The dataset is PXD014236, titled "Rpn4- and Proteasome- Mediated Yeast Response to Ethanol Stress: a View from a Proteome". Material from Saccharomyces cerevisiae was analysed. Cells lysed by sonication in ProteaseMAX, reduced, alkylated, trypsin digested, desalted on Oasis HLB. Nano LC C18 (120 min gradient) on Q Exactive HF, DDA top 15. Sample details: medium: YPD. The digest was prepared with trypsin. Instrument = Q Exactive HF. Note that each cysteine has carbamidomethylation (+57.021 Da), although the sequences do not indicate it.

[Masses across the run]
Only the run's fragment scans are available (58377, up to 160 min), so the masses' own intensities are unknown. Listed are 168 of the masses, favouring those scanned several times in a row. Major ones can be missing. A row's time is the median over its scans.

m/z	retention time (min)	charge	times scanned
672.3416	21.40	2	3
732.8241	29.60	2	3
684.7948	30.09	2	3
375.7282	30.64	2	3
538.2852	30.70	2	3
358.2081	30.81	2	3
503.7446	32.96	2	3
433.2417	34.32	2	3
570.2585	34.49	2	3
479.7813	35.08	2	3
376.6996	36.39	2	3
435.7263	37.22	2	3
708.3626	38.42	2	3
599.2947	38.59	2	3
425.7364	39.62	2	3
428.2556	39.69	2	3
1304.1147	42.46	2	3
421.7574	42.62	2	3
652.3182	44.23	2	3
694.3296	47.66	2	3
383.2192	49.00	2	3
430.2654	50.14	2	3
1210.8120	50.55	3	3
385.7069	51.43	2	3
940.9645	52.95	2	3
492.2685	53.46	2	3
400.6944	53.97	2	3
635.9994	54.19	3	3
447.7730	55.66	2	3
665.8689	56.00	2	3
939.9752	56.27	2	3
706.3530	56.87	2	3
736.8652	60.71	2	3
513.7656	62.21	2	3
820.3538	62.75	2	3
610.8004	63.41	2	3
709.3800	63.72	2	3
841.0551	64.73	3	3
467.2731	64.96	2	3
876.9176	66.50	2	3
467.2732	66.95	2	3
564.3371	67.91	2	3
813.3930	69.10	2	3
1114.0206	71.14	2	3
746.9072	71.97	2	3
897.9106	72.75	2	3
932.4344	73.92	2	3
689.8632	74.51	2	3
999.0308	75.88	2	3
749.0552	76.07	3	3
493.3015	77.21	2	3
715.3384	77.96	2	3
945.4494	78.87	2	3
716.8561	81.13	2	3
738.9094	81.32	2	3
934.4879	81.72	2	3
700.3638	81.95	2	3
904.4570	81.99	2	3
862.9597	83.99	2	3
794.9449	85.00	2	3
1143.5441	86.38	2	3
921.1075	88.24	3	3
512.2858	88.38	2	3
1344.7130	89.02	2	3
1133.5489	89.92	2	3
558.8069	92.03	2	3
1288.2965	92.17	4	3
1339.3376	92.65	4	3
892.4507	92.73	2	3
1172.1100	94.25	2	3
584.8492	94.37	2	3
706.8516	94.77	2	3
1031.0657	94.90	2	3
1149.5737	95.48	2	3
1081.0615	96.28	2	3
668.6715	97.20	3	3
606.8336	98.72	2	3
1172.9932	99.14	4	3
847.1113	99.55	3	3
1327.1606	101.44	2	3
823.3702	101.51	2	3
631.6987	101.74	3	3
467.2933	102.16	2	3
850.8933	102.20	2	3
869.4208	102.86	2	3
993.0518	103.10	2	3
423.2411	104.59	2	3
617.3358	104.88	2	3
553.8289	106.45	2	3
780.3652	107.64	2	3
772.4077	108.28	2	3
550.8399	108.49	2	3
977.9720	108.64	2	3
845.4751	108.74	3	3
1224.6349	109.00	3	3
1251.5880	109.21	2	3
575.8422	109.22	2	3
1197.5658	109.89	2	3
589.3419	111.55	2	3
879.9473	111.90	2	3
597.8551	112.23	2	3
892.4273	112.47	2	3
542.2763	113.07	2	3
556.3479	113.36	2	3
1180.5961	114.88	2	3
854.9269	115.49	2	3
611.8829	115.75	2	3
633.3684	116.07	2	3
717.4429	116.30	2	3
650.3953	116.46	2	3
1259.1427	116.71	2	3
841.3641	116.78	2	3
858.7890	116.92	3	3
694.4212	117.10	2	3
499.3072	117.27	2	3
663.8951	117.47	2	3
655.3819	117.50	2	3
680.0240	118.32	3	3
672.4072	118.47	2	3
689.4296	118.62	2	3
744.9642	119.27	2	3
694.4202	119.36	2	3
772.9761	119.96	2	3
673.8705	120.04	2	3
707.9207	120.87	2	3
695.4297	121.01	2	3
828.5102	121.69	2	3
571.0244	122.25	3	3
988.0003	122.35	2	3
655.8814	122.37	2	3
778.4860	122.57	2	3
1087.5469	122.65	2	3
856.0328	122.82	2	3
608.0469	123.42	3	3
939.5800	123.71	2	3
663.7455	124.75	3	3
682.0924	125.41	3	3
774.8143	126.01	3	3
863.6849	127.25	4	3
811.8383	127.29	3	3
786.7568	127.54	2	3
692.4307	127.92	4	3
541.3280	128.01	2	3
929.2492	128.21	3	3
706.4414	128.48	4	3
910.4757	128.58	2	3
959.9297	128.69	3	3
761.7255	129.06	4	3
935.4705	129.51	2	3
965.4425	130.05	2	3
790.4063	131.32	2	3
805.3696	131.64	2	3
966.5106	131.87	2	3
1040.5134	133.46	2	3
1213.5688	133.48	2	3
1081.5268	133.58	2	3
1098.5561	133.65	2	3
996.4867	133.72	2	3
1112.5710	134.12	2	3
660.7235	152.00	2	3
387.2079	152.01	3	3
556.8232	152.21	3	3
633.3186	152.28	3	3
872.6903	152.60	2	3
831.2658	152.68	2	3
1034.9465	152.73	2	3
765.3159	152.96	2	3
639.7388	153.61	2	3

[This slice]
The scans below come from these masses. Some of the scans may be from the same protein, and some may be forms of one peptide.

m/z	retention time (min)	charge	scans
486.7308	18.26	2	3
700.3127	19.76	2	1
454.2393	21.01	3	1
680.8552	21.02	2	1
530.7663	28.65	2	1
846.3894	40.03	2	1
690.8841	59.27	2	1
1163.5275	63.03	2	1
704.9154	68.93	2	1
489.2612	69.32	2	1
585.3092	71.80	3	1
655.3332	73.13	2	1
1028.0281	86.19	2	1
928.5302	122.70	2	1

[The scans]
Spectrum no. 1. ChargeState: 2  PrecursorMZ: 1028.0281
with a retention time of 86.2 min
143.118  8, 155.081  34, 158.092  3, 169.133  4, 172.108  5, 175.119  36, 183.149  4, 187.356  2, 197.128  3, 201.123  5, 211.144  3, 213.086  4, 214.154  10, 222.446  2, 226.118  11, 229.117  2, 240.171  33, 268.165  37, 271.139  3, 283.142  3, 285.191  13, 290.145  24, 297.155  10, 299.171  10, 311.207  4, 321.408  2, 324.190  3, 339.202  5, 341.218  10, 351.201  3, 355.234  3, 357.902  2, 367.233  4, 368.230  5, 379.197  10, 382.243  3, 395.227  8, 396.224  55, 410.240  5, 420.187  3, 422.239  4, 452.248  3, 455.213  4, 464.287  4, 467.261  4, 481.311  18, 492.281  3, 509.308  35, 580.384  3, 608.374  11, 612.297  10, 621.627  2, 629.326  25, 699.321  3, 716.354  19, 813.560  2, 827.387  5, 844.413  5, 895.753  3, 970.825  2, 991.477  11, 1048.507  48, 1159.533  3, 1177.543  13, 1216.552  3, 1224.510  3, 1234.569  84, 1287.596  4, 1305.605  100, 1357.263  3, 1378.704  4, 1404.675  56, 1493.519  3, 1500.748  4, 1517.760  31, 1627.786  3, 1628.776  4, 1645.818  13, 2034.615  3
Identified fragments: y(1) +R at 175.119; y(2) +D at 290.145; y(5) +PLE at 629.326; y(6) +S at 716.354; y(7) +Q at 844.413; y(8) +F at 991.477; y(9) +G at 1048.507; y(10) +E at 1177.543; y(11) +G at 1234.569; y(12) +A at 1305.605; y(13) +V at 1404.675; y(14) +L at 1517.760; y(15) +Q at 1645.818; b(4) at 297.155; b(5) +I at 410.240; y(1)-NH3 at 158.092; y(5)-NH3 at 612.297; y(7)-NH3 at 827.387; y(10)-H2O at 1159.533; y(11)-H2O at 1216.552; y(12)-H2O at 1287.596; y(15)-NH3 at 1628.776; a(5) at 382.243; internal-PG at 155.081; internal-PL-CO at 183.149; internal-PL at 211.144; internal-APG at 226.118; internal-PGI at 268.165; internal-GIQ at 299.171; internal-APGI at 339.202; internal-QLV at 341.218; internal-IQL at 355.234; internal-PGIQ at 396.224; internal-GFQS at 420.187; internal-PLED at 455.213; internal-PGIQL at 509.308; internal-PGIQLV at 608.374
Top candidate: AAPGIQLVAGEGFQSPLEDR (99%)

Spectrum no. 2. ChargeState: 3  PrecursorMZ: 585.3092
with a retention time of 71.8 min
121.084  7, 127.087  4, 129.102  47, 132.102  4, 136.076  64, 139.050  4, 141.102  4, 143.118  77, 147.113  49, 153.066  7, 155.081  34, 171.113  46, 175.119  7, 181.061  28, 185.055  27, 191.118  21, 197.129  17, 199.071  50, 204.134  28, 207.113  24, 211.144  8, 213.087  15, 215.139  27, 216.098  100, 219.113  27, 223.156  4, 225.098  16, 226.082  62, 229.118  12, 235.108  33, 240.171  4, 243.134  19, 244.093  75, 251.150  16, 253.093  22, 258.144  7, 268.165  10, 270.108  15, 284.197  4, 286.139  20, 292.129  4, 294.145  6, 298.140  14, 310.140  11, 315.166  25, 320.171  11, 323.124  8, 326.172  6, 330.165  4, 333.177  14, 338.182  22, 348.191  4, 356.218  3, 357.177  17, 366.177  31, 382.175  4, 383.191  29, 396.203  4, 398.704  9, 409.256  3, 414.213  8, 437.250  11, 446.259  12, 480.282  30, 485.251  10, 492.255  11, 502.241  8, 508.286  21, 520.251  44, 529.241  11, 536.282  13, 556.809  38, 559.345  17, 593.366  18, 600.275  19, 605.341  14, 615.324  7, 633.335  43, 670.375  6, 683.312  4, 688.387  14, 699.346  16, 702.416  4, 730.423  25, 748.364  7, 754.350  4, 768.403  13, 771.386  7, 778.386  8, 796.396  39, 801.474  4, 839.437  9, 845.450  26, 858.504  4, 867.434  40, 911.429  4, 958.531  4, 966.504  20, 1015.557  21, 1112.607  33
Identified fragments: y(1) +K at 147.113; y(4) +YAV at 480.282; y(5) +L at 593.366; y(6) +H at 730.423; y(7) +D at 845.450; y(8) +I at 958.531; y(9) +G at 1015.557; y(9)++ at 508.286; y(10) +P at 1112.607; y(10)++ at 556.809; b(2) +NE at 244.093; b(3) +I at 357.177; y(1)-H2O at 129.102; b(2)-H2O at 226.082; a(2) at 216.098; internal-PGI at 268.165; internal-DPG at 270.108; internal-IGL at 284.197; internal-GLD at 286.139; internal-LDP at 326.172; internal-LYA at 348.191; internal-IDH at 366.177; internal-GLDP at 383.191; internal-HLY at 414.213; internal-HLYA at 485.251; internal-PGIDH at 520.251; internal-DHLY at 529.241; internal-PGIDHL at 633.335; Y immonium at 136.076
Top candidate: NEIGLDPGIDHLYAVK (99%)

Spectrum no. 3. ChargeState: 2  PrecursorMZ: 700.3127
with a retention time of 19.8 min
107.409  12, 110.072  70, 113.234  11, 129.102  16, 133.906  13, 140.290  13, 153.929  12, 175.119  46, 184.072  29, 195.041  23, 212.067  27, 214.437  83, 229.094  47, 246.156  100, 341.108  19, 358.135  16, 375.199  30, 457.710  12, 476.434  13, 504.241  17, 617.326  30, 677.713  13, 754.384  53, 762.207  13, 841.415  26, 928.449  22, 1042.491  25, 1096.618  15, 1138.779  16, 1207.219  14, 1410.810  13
Identified fragments: y(1) +R at 175.119; y(2) +A at 246.156; y(3) +E at 375.199; y(4) +E at 504.241; y(5) +L at 617.326; y(6) +H at 754.384; y(7) +S at 841.415; y(8) +S at 928.449; y(9) +N at 1042.491; b(2) +NN at 229.094; b(3) +E at 358.135; b(2)-NH3 at 212.067; b(3)-NH3 at 341.108; H immonium at 110.072
Top candidate: NNENSSHLEEAR (99%)

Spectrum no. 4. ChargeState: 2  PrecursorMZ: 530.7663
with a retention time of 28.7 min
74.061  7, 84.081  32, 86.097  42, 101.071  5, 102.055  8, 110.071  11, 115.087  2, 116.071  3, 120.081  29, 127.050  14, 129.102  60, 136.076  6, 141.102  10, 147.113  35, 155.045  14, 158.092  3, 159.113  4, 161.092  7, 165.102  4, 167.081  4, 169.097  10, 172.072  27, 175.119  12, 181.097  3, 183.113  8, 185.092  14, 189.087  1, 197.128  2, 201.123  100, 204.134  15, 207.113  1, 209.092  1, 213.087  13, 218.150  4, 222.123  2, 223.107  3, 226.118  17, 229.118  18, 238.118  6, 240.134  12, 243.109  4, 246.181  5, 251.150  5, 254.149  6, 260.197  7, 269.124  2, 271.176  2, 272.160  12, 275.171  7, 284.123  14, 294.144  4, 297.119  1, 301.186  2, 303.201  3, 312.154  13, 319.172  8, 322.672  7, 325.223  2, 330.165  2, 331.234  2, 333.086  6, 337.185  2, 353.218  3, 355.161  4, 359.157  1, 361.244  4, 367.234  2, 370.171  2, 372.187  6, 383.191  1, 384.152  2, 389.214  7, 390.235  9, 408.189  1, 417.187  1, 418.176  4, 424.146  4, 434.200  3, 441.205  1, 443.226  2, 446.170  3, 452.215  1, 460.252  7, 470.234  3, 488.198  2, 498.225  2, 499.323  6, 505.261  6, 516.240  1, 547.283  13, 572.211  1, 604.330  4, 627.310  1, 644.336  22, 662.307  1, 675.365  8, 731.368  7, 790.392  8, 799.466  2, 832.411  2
Identified fragments: y(1) +K at 147.113; y(2) +A at 218.150; y(3) +G at 275.171; y(4) +N at 389.214; y(5) +A at 460.252; y(6) +S at 547.283; y(7) +P at 644.336; y(7)++ at 322.672; y(8) +S at 731.368; y(9) +T at 832.411; b(2) +DL at 229.118; b(3) +T at 330.165; y(1)-H2O at 129.102; y(4)-NH3 at 372.187; y(5)-NH3 at 443.226; y(7)-NH3 at 627.310; b(3)-H2O at 312.154; a(2) at 201.123; internal-ANG at 243.109; internal-PSAN at 370.171; T immonium at 74.061; K-NH3 immonium at 84.081; L/I immonium at 86.097
Top candidate: DLTSPSANGAK (99%)

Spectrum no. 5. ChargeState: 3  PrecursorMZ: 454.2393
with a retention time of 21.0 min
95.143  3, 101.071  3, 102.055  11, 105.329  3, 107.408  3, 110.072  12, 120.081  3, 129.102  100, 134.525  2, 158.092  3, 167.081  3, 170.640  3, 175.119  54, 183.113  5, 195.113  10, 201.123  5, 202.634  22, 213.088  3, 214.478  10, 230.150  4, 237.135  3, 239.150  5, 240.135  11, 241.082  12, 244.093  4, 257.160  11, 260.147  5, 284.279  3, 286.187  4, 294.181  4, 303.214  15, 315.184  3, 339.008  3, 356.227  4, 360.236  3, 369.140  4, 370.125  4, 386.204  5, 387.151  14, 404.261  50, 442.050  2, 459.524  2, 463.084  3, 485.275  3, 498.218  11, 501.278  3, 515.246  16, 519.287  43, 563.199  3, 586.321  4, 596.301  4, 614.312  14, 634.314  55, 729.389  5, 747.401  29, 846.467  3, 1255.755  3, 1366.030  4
Identified fragments: y(1) +R at 175.119; y(2) +K at 303.214; y(3) +T at 404.261; y(3)++ at 202.634; y(4) +D at 519.287; y(4)++ at 260.147; y(5) +D at 634.314; y(6) +L at 747.401; y(7) +V at 846.467; b(2) +KQ at 257.160; b(3) +E at 386.204; b(4) +E at 515.246; b(5) +V at 614.312; y(1)-NH3 at 158.092; y(2)-NH3 at 286.187; y(4)-H2O at 501.278; y(6)-H2O at 729.389; b(2)-H2O at 239.150; b(2)-NH3 at 240.135; b(2)-H2O++ at 120.081; b(4)-NH3 at 498.218; b(5)-H2O at 596.301; a(5) at 586.321; internal-TK at 230.150; internal-QEE-H2O at 369.140; internal-QEE at 387.151; Q immonium at 101.071; E immonium at 102.055
Top candidate: KQEEVLDDTKR (99%)

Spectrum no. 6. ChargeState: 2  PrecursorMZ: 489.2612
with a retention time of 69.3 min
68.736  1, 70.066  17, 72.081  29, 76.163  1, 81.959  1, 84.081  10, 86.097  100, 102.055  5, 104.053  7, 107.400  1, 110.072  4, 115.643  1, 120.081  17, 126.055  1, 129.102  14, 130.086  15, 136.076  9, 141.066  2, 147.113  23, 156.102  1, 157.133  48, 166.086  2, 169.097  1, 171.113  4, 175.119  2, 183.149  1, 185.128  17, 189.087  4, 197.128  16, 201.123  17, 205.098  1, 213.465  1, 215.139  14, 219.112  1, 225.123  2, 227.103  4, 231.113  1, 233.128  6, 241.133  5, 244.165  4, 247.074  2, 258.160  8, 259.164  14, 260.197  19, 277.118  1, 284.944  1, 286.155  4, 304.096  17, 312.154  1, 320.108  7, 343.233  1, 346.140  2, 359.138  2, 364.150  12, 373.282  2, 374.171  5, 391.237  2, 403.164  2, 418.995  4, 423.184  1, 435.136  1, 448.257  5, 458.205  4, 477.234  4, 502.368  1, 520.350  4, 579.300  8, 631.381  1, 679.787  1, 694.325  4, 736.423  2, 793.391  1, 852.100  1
Identified fragments: y(1) +K at 147.113; y(2) +L at 260.197; y(3) +M at 391.237; y(4) +G at 448.257; y(5) +M at 579.300; y(6) +D at 694.325; y(7) +V at 793.391; b(2) +AL at 185.128; y(1)-H2O at 129.102; y(1)-NH3 at 130.086; a(2) at 157.133; internal-DM at 247.074; internal-DMG at 304.096; internal-MGM at 320.108; internal-VDM at 346.140; internal-VDMG at 403.164; internal-DMGM at 435.136; V immonium at 72.081; K-NH3 immonium at 84.081; L/I immonium at 86.097; M immonium at 104.053
Top candidate: ALVDMGMLK (99%)

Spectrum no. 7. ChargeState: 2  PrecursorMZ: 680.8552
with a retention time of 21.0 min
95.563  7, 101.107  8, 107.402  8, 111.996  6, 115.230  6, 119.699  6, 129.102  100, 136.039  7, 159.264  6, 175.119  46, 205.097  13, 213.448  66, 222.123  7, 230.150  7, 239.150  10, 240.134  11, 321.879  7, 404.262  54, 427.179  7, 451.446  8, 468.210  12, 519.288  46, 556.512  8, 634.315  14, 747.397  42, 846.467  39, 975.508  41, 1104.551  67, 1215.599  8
The same neutral mass as scan 5, at another charge and at about the same time. Shared peaks include that scan's y(1), y(3), y(4), y(5), y(6) and y(7).
Identified fragments: y(1) +R at 175.119; y(3) +TK at 404.262; y(4) +D at 519.288; y(5) +D at 634.315; y(6) +L at 747.397; y(7) +V at 846.467; y(8) +E at 975.508; y(9) +E at 1104.551; b(2)-H2O at 239.150; b(2)-NH3 at 240.134; a(1) at 101.107; internal-TK at 230.150
Top candidate: KQEEVLDDTKR (99%)

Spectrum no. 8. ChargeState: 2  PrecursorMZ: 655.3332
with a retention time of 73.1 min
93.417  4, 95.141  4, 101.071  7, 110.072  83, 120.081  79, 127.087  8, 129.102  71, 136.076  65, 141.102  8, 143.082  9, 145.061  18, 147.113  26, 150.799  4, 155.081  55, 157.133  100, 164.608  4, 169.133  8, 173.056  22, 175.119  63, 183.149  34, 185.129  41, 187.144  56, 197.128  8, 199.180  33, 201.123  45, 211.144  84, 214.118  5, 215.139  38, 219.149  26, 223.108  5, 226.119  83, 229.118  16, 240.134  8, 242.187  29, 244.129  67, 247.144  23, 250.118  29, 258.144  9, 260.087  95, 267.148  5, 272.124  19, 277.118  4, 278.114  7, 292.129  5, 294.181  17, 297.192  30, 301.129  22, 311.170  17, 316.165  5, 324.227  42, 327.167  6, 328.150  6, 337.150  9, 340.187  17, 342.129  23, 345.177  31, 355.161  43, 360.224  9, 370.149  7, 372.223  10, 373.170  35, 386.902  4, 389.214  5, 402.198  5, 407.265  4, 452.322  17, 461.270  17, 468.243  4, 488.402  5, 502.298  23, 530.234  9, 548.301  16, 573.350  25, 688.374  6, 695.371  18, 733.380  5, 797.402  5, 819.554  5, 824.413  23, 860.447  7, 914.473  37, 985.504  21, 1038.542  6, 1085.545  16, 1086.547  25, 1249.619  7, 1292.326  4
Identified fragments: y(1) +K at 147.113; y(3) +NV at 360.224; y(4) +T at 461.270; y(5) +S at 548.301; y(6) +F at 695.371; y(7) +E at 824.413; y(9) +TI at 1038.542; b(2) +DG at 173.056; b(3) +V at 272.124; b(4) +T at 373.170; y(1)-H2O at 129.102; b(4)-H2O at 355.161; b(5)-H2O at 468.243; a(2) at 145.061; a(3) at 244.129; a(4) at 345.177; F immonium at 120.081
Top candidate: DGVTIEFSTNVK (99%)

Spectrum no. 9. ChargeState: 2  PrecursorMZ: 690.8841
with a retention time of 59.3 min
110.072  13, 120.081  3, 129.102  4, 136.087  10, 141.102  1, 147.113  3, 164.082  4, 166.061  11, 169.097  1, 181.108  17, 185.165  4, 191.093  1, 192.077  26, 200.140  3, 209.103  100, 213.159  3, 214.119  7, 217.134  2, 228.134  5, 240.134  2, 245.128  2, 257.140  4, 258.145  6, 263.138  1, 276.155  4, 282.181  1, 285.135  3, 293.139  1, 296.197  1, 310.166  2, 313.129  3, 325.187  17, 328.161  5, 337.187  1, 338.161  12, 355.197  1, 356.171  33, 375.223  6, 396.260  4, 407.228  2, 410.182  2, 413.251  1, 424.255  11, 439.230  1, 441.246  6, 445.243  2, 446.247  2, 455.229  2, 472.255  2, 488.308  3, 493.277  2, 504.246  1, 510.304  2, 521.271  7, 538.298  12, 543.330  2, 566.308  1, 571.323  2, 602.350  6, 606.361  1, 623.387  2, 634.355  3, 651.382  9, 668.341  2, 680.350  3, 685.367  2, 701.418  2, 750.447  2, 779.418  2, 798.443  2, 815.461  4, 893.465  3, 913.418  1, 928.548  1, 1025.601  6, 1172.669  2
Identified fragments: y(1) +K at 147.113; y(2) +E at 276.155; y(3) +V at 375.223; y(4) +I at 488.308; y(5) +N at 602.350; y(6) +V at 701.418; y(7) +N at 815.461; y(8) +I at 928.548; y(9) +P at 1025.601; y(10) +F at 1172.669; b(2) +AH at 209.103; b(3) +F at 356.171; b(5) +PI at 566.308; b(6) +N at 680.350; b(7) +V at 779.418; b(8) +N at 893.465; y(1)-H2O at 129.102; y(2)-H2O at 258.145; b(2)-H2O at 191.093; b(3)-H2O at 338.161; a(2) at 181.108; internal-IV-CO at 185.165; internal-IN-CO at 200.140; internal-IV at 213.159; internal-NV at 214.119; internal-FP-CO at 217.134; internal-IN at 228.134; internal-FP at 245.128; internal-HF-CO at 257.140; internal-HF at 285.135; internal-PIN at 325.187; internal-NVN at 328.161; internal-PINV at 424.255; internal-INVN at 441.246; internal-FPIN at 472.255; internal-PINVN at 538.298; internal-PINVNI at 651.382; H immonium at 110.072; F immonium at 120.081
Top candidate: AHFPINVNIVEK (99%)

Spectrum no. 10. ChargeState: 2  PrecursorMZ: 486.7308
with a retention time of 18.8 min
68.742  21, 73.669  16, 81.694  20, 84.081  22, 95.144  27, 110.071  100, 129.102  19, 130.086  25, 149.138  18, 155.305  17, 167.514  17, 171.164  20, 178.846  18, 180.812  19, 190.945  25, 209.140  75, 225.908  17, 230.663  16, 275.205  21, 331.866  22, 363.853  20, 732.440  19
Identified fragments: -
Top candidate: unassigned

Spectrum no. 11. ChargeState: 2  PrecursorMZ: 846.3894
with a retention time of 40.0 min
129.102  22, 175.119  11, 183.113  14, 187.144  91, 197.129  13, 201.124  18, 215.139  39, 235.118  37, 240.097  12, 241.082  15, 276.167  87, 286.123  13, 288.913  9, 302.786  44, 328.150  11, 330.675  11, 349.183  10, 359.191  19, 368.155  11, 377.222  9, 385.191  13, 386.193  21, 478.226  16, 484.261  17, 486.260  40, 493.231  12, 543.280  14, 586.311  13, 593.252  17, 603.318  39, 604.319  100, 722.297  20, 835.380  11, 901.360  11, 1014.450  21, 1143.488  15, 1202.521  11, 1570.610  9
Identified fragments: y(1) +R at 175.119; y(3) +SS at 349.183; y(4) +E at 478.226; y(5) +D at 593.252; y(6) +E at 722.297; y(7) +L at 835.380; b(2) +TL at 215.139; y(10)-NH3 at 1202.521; b(2)-H2O at 197.129; a(2) at 187.144
Top candidate: TLEEQQQLEDESSR (99%)

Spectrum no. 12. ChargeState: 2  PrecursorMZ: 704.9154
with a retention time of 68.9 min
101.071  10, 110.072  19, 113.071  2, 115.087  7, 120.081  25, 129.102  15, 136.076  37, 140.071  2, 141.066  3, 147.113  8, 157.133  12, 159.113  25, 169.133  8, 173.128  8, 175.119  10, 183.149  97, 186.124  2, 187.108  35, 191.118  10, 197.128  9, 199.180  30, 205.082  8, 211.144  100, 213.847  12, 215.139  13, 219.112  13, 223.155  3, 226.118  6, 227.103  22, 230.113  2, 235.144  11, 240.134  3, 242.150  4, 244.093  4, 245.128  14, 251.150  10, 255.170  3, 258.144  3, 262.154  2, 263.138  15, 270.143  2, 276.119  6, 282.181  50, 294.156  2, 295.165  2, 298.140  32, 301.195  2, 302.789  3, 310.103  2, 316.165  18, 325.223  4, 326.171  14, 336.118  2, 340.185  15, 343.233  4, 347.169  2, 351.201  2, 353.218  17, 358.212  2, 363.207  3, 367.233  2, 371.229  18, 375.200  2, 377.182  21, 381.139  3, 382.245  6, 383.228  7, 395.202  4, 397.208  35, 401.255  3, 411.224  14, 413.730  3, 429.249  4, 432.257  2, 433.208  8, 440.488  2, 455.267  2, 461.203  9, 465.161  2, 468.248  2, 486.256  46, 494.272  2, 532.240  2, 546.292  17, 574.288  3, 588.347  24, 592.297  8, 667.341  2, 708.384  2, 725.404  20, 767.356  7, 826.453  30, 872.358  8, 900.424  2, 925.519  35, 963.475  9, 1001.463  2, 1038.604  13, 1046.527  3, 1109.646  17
Identified fragments: y(1) +R at 175.119; y(4) +LSG at 432.257; y(6) +GV at 588.347; y(7) +H at 725.404; y(7)++ at 363.207; y(8) +T at 826.453; y(8)++ at 413.730; y(9) +V at 925.519; y(10) +I at 1038.604; y(11) +A at 1109.646; b(2) +SV at 187.108; b(4) +IA at 371.229; y(7)-NH3 at 708.384; b(3)-H2O at 282.181; b(4)-H2O at 353.218; a(2) at 159.113; a(4) at 343.233; internal-LSG-H2O at 240.134; internal-LSG at 258.144; internal-HGV at 294.156; internal-VTHG at 395.202; H immonium at 110.072
Top candidate: SVIAIVTHGVLSGR (99%)

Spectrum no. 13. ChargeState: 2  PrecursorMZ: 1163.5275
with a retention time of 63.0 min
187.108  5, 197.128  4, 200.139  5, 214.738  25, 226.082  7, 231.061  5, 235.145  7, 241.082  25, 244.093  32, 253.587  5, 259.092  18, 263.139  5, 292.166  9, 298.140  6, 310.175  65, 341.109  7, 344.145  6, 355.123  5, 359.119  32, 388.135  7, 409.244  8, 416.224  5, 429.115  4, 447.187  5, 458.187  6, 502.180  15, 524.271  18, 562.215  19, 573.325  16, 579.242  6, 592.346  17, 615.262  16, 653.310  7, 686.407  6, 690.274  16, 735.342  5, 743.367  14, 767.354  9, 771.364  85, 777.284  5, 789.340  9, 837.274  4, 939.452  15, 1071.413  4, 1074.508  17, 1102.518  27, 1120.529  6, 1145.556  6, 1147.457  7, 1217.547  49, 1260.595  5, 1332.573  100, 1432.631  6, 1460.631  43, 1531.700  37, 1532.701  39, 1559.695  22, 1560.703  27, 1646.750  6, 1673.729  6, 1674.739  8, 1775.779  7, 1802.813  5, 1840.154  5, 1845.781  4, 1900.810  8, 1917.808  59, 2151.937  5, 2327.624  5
Identified fragments: y(2) +YK at 310.175; y(3) +V at 409.244; y(4) +D at 524.271; y(5) +E at 653.310; y(6) +N at 767.354; b(2) +[Acetyl]-SE at 259.092; b(3) +E at 388.135; b(4) +N at 502.180; b(5) +L at 615.262; b(6) +R at 771.364; b(8) +PA at 939.452; b(9) +Y at 1102.518; b(10) +D at 1217.547; b(11) +D at 1332.573; b(12) +Q at 1460.631; b(13) +V at 1559.695; b(14) +N at 1673.729; b(16) +ED at 1917.808; y(2)-H2O at 292.166; b(2)-H2O at 241.082; a(6) at 743.367; a(12) at 1432.631; a(13) at 1531.700; internal-EN-H2O at 226.082; internal-DD at 231.061; internal-VY-CO at 235.145; internal-EN at 244.093; internal-VY at 263.139; internal-EDV at 344.145; internal-DDQ at 359.119; internal-PAYD at 447.187; internal-DDQV at 458.187; internal-PAYDD at 562.215; internal-PAYDDQ at 690.274; a(13) M+1 at 1532.701; b(13) M+1 at 1560.703; b(14) M+1 at 1674.739
Top candidate: [Acetyl]-SEENLRPAYDDQVNEDVYK (99%)

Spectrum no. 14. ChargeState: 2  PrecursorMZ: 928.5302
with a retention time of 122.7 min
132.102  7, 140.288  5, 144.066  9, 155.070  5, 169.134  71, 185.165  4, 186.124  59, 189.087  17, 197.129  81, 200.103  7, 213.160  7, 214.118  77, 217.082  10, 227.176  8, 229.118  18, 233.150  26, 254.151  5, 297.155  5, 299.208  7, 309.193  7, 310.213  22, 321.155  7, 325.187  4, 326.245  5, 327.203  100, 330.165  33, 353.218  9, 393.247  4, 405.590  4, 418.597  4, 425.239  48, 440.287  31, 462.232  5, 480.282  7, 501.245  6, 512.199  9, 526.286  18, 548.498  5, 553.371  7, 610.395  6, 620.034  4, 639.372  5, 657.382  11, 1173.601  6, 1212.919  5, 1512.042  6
Identified fragments: y(1) +L at 132.102; y(2) +T at 233.150; y(6) at 657.382; b(2) +NV at 214.118; b(3) +L at 327.203; b(4) +L at 440.287; b(5) +L at 553.371; b(6) +G at 610.395; y(3)-H2O at 330.165; y(6)-H2O at 639.372; b(3)-H2O at 309.193; a(2) at 186.124; a(3) at 299.208; internal-PV-CO at 169.134; internal-VL-CO at 185.165; internal-DT-CO at 189.087; internal-PV at 197.129; internal-AQ at 200.103; internal-VL at 213.160; internal-DT at 217.082; internal-LL at 227.176; internal-ID at 229.118; internal-AQP at 297.155; internal-PVI at 310.213; internal-QPV at 325.187; internal-VLL at 326.245; internal-PVID at 425.239; internal-PVIDT at 526.286
Top candidate: NVLLLGSGFVAQPVIDTL (90%)

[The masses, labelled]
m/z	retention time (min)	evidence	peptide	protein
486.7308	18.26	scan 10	not assigned	-
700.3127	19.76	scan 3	NNENSSHLEEAR	SYP1
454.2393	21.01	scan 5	KQEEVLDDTKR	RBL2
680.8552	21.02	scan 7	KQEEVLDDTKR	RBL2
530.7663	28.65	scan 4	DLTSPSANGAK	GSF2
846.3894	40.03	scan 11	TLEEQQQLEDESSR	NUP188
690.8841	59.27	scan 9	AHFPINVNIVEK	RPL9A (or a close relative)
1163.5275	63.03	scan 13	[Acetyl]-SEENLRPAYDDQVNEDVYK	PUS1
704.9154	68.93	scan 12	SVIAIVTHGVLSGR	PRS3
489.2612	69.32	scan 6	ALVDMGMLK	LYS9
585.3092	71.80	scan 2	NEIGLDPGIDHLYAVK	LYS9
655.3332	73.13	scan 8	DGVTIEFSTNVK	RPL9A (or a close relative)
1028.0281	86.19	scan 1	AAPGIQLVAGEGFQSPLEDR	GSF2
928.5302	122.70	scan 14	NVLLLGSGFVAQPVIDTL	LYS9

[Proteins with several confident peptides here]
- Scans 1 and 4: 2 peptides of Glucose-signaling factor 2 (GSF2, Q04697). These scans cover residues 218-228 and 287-306 of its 403 residues.
- Scans 2, 6 and 14: 3 peptides of Saccharopine dehydrogenase [NADP(+), L-glutamate-forming] (LYS9, P38999). These scans cover residues 4-21, 120-135 and 256-264 of its 446 residues.
- Scans 8 and 9: 2 peptides of Large ribosomal subunit protein uL6A (RPL9A, P05738). These scans cover residues 95-106 and 130-141 of its 191 residues. Each could also come from a close relative.